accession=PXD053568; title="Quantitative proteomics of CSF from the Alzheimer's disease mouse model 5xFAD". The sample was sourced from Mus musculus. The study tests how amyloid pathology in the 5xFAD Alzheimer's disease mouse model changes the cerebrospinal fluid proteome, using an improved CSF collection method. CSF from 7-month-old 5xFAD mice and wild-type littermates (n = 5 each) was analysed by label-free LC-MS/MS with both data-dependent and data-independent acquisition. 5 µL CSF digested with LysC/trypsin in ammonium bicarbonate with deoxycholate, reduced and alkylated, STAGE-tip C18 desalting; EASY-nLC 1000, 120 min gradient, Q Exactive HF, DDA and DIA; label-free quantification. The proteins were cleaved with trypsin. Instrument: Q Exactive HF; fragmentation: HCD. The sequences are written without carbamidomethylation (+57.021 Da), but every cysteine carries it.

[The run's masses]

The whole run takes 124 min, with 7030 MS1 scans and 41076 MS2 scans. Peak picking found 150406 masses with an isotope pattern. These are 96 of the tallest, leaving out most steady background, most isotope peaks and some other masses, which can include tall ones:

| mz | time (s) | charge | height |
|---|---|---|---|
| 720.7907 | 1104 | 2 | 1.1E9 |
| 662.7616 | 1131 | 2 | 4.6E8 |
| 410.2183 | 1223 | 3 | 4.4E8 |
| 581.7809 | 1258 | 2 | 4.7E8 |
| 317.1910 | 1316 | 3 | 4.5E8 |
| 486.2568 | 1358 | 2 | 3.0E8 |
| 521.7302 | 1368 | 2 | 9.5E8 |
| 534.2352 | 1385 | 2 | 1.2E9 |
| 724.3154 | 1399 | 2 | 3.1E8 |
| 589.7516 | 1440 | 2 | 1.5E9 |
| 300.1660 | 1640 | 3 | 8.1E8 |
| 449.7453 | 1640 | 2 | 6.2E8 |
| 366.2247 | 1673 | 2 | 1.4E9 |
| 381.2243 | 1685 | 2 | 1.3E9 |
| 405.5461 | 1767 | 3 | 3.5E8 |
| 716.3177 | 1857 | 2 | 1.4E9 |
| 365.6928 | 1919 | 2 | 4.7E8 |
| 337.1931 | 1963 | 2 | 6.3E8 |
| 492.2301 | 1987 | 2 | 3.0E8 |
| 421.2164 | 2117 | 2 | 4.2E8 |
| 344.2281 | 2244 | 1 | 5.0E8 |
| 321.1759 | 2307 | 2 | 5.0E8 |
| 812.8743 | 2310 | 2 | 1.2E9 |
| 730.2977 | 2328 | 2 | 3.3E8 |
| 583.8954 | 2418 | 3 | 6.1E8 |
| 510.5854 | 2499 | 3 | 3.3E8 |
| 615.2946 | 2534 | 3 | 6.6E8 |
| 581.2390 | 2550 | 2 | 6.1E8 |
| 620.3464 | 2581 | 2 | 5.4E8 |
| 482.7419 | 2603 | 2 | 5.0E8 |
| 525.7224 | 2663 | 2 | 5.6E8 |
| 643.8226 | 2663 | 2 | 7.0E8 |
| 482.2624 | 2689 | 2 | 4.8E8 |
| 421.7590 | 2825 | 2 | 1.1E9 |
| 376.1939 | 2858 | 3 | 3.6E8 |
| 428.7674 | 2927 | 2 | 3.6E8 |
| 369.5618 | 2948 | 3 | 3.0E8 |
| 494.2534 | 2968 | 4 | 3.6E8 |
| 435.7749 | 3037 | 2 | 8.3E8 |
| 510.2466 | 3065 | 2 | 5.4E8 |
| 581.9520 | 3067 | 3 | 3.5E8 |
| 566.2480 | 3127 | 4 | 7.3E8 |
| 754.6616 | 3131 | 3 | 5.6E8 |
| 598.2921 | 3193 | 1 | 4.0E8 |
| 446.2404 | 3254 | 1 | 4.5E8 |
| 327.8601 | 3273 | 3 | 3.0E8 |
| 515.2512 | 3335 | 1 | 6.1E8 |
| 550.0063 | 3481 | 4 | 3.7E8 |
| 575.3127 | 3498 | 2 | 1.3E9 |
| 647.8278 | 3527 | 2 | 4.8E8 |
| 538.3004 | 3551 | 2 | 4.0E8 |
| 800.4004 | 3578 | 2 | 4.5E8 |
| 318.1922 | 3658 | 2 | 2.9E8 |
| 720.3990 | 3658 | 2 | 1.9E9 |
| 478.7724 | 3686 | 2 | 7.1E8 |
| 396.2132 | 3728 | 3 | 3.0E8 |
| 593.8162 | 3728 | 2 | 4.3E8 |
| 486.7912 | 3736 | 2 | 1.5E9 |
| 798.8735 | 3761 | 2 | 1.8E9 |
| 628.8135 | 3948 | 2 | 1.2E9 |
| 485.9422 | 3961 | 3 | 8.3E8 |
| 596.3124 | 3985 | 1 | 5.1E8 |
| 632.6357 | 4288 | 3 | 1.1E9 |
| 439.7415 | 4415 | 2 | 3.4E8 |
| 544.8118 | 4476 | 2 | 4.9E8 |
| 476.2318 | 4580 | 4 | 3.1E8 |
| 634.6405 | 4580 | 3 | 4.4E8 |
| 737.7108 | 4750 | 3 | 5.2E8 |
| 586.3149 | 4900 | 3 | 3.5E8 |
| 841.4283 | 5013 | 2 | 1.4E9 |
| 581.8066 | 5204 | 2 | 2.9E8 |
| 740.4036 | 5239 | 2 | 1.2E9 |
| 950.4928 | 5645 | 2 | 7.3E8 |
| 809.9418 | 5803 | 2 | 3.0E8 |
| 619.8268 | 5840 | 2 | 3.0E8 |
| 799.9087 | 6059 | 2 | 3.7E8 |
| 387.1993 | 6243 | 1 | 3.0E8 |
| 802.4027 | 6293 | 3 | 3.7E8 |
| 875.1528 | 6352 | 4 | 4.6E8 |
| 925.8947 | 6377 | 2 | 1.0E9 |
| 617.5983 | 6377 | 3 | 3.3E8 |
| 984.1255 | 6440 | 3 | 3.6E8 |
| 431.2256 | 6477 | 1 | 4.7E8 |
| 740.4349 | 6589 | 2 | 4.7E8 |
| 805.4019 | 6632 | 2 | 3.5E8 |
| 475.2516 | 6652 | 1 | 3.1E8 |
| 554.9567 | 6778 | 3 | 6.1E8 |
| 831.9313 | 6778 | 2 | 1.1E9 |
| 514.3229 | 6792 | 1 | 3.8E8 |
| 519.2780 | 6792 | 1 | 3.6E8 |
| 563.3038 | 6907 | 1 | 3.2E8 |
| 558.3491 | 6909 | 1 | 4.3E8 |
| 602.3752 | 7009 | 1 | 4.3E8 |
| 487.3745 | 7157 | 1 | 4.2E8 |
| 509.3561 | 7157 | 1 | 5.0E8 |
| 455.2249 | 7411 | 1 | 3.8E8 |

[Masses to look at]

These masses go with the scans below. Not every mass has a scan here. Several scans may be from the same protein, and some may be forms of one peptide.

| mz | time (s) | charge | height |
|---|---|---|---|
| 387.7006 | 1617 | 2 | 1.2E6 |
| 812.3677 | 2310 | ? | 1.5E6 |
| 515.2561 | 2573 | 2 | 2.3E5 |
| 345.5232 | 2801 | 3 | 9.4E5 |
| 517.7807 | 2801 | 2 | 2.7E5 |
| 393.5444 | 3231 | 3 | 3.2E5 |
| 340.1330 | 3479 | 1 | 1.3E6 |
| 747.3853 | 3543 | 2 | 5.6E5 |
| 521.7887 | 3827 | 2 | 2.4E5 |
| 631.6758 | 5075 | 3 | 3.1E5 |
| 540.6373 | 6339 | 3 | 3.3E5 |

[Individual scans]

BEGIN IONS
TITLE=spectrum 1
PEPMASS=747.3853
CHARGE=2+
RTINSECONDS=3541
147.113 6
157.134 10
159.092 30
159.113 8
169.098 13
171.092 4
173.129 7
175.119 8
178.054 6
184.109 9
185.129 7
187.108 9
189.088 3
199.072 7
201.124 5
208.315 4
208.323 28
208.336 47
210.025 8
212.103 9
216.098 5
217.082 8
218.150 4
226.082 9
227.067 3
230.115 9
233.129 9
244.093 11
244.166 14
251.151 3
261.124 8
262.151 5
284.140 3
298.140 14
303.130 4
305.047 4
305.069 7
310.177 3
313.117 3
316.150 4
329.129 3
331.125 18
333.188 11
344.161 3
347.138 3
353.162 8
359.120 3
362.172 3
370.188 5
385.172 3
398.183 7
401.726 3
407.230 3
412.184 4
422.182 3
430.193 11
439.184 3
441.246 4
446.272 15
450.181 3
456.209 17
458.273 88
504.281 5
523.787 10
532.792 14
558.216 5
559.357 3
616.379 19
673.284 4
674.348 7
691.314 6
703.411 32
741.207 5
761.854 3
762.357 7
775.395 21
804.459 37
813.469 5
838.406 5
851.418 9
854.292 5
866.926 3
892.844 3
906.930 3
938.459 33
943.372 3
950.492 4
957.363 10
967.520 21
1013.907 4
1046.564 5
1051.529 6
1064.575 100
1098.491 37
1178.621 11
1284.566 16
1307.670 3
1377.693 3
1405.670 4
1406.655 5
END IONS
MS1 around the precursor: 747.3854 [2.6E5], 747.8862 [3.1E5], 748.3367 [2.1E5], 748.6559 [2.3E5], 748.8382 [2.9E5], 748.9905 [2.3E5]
Annotated peaks: {"175.119": "y1+", "262.151": "y2+", "333.188": "y3+", "446.272": "y4+", "559.357": "y5+", "616.379": "y6+", "703.411": "y7+", "804.459": "y8+", "967.520": "y9+", "1064.575": "y10+", "532.792": "y10++", "1178.621": "y11+", "1307.670": "y12+", "187.108": "b2+", "316.150": "b3+", "430.193": "b4+", "950.492": "y9-NH3+", "1046.564": "y10-H2O+", "523.787": "y10-H2O++", "169.098": "b2-H2O+", "298.140": "b3-H2O+", "412.184": "b4-H2O+", "673.284": "b6-NH3+", "159.113": "a2+", "313.117": "SEN-H2O internal", "331.125": "SEN internal", "344.161": "PYT-H2O internal", "362.172": "PYT internal"}
Proposed peptide: VSENPYTSGIIASR [0.99]
From: VPS10 domain-containing receptor SorCS1 (Sorcs1, Q9JLC4)

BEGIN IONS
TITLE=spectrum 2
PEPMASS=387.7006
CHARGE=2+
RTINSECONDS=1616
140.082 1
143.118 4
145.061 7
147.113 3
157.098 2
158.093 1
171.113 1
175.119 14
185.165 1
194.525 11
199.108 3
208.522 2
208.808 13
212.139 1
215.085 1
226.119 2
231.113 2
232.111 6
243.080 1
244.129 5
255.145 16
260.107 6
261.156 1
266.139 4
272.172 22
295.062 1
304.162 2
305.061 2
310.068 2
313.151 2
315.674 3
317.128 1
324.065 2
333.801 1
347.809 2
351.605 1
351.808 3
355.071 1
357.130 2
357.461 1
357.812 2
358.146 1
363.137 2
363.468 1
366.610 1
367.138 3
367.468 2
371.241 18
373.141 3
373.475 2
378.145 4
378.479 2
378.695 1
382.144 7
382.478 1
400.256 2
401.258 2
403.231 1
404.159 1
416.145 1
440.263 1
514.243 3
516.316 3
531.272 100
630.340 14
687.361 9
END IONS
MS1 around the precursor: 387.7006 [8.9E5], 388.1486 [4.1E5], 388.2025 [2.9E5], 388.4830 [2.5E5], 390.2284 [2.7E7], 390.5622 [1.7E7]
Annotated peaks: {"175.119": "y1+", "272.172": "y2+", "371.241": "y3+", "531.272": "y4+", "266.139": "y4++", "630.340": "y5+", "315.674": "y5++", "687.361": "y6+", "145.061": "b2+", "244.129": "b3+", "404.159": "b4+", "158.093": "y1-NH3+", "255.145": "y2-NH3+", "514.243": "y4-NH3+", "226.119": "b3-H2O+", "378.695": "p-H2O++", "157.098": "GV internal", "232.111": "VC-CO internal", "260.107": "VC internal", "317.128": "GVC internal"}
Proposed peptide: SGVCVPR [0.99]
From: Apolipoprotein M (Apom, Q9Z1R3)

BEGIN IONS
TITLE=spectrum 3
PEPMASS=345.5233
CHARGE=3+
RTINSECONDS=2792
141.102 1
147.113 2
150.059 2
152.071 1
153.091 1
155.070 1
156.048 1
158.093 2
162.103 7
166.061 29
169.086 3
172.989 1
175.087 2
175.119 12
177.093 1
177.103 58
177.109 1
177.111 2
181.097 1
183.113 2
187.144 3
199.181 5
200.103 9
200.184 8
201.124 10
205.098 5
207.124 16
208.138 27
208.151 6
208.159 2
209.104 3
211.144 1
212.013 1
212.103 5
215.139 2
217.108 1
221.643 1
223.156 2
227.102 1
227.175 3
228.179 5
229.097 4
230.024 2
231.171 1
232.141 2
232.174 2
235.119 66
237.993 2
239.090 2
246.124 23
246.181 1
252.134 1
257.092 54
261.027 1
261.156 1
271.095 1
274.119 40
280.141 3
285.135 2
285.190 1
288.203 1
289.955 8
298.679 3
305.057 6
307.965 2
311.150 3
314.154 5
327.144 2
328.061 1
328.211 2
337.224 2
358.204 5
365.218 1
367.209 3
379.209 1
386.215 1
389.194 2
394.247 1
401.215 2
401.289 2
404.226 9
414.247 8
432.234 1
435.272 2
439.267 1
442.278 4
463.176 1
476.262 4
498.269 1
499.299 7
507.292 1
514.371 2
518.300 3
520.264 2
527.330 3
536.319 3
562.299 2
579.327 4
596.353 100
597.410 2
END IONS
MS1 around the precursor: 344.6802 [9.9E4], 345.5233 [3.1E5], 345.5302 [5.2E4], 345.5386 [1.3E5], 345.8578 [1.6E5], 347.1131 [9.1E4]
Annotated peaks: {"175.119": "y1+", "232.141": "y2+", "442.278": "y4+", "221.643": "y4++", "499.299": "y5+", "596.353": "y6+", "298.679": "y6++", "367.209": "y7++", "205.098": "b2+", "158.093": "y1-NH3+", "579.327": "y6-NH3+", "177.103": "a2+", "252.134": "PGP internal", "365.218": "PGPL internal", "389.194": "PHPG internal"}
Proposed peptide: GFPHPGPLGR [0.99]
From: VPS10 domain-containing receptor SorCS1 (Sorcs1, Q9JLC4)

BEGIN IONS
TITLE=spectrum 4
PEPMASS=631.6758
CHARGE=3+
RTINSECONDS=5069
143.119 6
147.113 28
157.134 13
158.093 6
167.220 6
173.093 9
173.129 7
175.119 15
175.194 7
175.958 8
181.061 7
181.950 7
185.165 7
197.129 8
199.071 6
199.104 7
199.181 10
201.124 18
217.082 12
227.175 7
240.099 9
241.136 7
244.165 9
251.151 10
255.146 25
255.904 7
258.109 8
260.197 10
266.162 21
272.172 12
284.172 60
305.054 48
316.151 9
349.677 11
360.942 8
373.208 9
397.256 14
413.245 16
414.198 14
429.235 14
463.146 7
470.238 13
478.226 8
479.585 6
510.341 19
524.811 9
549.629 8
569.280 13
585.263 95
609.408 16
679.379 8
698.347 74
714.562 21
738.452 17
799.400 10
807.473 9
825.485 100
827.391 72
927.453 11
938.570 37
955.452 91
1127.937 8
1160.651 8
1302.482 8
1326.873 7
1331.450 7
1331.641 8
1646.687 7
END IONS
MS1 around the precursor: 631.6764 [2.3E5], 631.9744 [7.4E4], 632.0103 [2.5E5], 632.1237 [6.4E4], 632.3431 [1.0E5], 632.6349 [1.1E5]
Annotated peaks: {"147.113": "y1+", "284.172": "y2+", "397.256": "y3+", "510.341": "y4+", "609.408": "y5+", "738.452": "y6+", "825.485": "y7+", "413.245": "y7++", "938.570": "y8+", "470.238": "b4+", "585.263": "b5+", "698.347": "b6+", "349.677": "b6++", "827.391": "b7+", "414.198": "b7++", "955.452": "b8+", "478.226": "b8++", "266.162": "y2-H2O+", "807.473": "y7-H2O+", "524.811": "y9-H2O++", "569.280": "b10-H2O++", "799.400": "a7+", "927.453": "a8+", "173.129": "IS-CO internal", "199.071": "SE-H2O internal", "199.181": "LI-CO internal", "201.124": "IS internal", "217.082": "SE internal", "227.175": "LI internal", "240.099": "EQ-H2O internal", "251.151": "IH internal", "258.109": "EQ internal", "316.151": "SEV internal", "429.235": "ISEV internal"}
Proposed peptide: RSPEDLEQISEVLIHK [0.99]
From: VPS10 domain-containing receptor SorCS1 (Sorcs1, Q9JLC4)

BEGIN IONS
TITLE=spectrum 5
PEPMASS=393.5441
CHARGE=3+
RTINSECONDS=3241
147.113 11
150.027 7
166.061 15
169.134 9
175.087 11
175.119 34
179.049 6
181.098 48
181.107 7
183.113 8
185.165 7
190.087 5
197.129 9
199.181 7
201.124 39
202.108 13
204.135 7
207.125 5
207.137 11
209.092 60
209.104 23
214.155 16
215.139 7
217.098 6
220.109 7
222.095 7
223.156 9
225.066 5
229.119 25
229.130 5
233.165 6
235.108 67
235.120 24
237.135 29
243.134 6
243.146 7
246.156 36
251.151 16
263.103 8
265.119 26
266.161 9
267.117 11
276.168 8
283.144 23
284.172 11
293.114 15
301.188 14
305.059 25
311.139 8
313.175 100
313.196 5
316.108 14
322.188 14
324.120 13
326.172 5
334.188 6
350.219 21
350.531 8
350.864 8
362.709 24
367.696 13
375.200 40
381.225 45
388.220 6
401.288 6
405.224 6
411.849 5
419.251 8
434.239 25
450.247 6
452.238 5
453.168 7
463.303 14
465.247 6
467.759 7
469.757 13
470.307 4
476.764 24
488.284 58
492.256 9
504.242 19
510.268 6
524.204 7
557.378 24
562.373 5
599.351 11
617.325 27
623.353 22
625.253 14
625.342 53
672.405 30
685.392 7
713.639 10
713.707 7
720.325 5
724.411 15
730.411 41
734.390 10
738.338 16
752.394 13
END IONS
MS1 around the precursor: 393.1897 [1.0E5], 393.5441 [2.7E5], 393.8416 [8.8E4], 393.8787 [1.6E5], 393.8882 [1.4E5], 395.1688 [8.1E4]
Annotated peaks: {"175.119": "y1+", "246.156": "y2+", "375.200": "y3+", "488.284": "y4+", "625.342": "y5+", "313.175": "y5++", "724.411": "y6+", "362.709": "y6++", "419.251": "y7++", "476.764": "y8++", "350.531": "y9+++", "229.130": "y2-NH3+", "467.759": "y8-H2O++", "209.092": "b2-H2O+", "324.120": "b3-H2O+", "326.172": "PDL internal", "350.219": "LVH internal", "463.303": "LVHL internal", "465.247": "DLVH internal", "350.864": "y9+++ 13C"}
Proposed peptide: EPDLVHLEAR [0.99]
From: VPS10 domain-containing receptor SorCS1 (Sorcs1, Q9JLC4)
Another precursor seems to contribute: DFYELEPHK (3+), giving y1+ 147.113, b2+ 263.103, y2+ 284.172, y3+ 381.225, y4+ 510.268, y5+ 623.353, y6+ 752.394

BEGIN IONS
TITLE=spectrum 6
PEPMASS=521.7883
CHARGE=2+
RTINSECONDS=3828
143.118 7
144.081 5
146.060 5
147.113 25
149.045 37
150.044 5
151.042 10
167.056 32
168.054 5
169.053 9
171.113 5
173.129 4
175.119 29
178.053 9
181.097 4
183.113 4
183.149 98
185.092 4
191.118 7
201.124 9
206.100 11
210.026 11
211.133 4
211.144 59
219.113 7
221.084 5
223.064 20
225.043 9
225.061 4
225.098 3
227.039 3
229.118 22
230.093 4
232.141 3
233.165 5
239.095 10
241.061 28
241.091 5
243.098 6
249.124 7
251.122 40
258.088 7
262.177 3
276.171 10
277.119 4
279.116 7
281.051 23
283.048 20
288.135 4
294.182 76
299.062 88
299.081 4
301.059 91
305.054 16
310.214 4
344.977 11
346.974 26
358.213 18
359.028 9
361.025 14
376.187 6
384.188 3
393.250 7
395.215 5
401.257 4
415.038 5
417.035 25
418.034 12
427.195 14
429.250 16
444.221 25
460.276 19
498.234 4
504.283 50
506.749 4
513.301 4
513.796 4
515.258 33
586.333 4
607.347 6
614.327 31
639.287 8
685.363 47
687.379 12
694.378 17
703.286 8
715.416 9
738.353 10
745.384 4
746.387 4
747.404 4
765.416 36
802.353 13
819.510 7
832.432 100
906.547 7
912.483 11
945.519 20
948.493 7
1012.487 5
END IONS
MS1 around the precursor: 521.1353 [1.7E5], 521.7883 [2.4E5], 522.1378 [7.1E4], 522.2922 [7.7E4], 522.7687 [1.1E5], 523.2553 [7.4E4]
Annotated peaks: {"175.119": "y1+", "444.221": "y4+", "515.258": "y5+", "614.327": "y6+", "685.363": "y7+", "832.432": "y8+", "945.519": "y9+", "211.144": "b2+", "358.213": "b3+", "429.250": "b4+", "427.195": "y4-NH3+", "498.234": "y5-NH3+", "249.124": "y5-H2O++", "183.149": "a2+", "401.257": "a4+"}
Proposed peptide: PLFAVAPGDR [0.99]
From: VPS10 domain-containing receptor SorCS1 (Sorcs1, Q9JLC4)

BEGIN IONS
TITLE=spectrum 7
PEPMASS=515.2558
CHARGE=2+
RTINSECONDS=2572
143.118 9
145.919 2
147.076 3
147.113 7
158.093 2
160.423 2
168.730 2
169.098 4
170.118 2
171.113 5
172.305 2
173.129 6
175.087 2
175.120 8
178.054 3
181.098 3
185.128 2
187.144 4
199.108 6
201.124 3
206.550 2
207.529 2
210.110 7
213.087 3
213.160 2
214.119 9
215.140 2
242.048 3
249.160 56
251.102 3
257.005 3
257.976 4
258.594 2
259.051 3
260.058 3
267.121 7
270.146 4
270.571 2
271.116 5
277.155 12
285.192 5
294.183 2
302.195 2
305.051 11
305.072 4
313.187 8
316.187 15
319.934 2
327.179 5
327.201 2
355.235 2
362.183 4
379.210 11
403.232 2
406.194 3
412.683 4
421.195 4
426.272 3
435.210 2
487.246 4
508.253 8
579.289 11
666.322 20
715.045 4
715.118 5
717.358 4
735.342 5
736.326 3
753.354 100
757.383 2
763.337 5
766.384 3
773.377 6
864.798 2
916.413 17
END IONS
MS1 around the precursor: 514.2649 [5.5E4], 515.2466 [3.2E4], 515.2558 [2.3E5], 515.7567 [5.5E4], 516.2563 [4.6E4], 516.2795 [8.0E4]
Annotated peaks: {"175.120": "y1+", "379.210": "y3+", "508.253": "y4+", "579.289": "y5+", "666.322": "y6+", "753.354": "y7+", "916.413": "y8+", "277.155": "b2+", "158.093": "y1-NH3+", "362.183": "y3-NH3+", "735.342": "y7-H2O+", "736.326": "y7-NH3+", "249.160": "a2+", "251.102": "YS internal"}
Proposed peptide: LYSSAEFGR [0.99]
From: VPS10 domain-containing receptor SorCS1 (Sorcs1, Q9JLC4)

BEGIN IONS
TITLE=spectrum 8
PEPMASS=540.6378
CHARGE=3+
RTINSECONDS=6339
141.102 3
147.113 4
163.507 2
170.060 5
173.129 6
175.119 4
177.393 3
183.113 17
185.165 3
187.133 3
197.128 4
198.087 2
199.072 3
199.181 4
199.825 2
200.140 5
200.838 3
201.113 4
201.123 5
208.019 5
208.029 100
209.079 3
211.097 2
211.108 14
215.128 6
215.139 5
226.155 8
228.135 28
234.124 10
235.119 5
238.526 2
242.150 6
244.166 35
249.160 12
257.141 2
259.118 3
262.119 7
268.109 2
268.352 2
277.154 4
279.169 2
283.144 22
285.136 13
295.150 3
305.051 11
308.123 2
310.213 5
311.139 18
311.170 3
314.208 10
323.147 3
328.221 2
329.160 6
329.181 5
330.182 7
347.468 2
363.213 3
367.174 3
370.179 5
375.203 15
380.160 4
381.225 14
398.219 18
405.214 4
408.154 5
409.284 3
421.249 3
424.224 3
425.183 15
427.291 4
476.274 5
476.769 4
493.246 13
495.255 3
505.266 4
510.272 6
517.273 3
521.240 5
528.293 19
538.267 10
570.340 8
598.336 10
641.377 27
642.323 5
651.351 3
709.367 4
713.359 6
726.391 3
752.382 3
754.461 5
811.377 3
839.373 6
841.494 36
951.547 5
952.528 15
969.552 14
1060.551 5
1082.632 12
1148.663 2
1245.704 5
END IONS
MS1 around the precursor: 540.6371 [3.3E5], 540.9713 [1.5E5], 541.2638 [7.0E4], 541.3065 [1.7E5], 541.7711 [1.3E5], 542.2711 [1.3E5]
Annotated peaks: {"147.113": "y1+", "244.166": "y2+", "381.225": "y3+", "528.293": "y4+", "641.377": "y5+", "754.461": "y6+", "841.494": "y7+", "421.249": "y7++", "969.552": "y8+", "1082.632": "y9+", "1245.704": "y10+", "228.135": "b2+", "375.203": "b3+", "538.267": "b4+", "651.351": "b5+", "226.155": "y2-H2O+", "363.213": "y3-H2O+", "951.547": "y8-H2O+", "952.528": "y8-NH3+", "476.274": "y8-H2O++", "476.769": "y8-NH3++", "211.108": "b2-NH3+", "521.240": "b4-NH3+", "200.140": "a2+", "510.272": "a4+", "311.170": "LQS-H2O internal", "314.208": "SLL internal", "329.181": "LQS internal", "398.219": "LFH internal", "405.214": "YLQ internal", "424.224": "FYL internal", "425.183": "NFY internal"}
Proposed peptide: LNFYLQSLLFHPK [0.50] or LNFYIQSLLFHPK [0.50]
The sequence fits with Ile and with Leu.
From: VPS10 domain-containing receptor SorCS1 (Sorcs1, Q9JLC4)

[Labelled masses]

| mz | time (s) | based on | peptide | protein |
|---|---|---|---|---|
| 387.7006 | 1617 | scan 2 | SGVCVPR | Apom |
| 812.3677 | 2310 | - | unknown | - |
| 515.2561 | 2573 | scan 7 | LYSSAEFGR | Sorcs1 |
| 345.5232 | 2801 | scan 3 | GFPHPGPLGR | Sorcs1 |
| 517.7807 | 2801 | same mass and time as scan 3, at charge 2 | GFPHPGPLGR | Sorcs1 |
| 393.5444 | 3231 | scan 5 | EPDLVHLEAR | Sorcs1 |
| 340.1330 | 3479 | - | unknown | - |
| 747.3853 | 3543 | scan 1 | VSENPYTSGIIASR | Sorcs1 |
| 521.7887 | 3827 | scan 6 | PLFAVAPGDR | Sorcs1 |
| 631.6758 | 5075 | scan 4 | RSPEDLEQISEVLIHK | Sorcs1 |
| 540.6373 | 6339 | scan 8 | LNFYLQSLLFHPK (I or L uncertain) | Sorcs1 |

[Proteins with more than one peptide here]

- Scans 1, 3, 4, 5, 6, 7 and 8: 7 peptides of VPS10 domain-containing receptor SorCS1 (Sorcs1, Q9JLC4). These scans cover residues 55-64, 76-85, 270-282, 296-304, 328-337, 531-544 and 1047-1062 of its 1167 residues.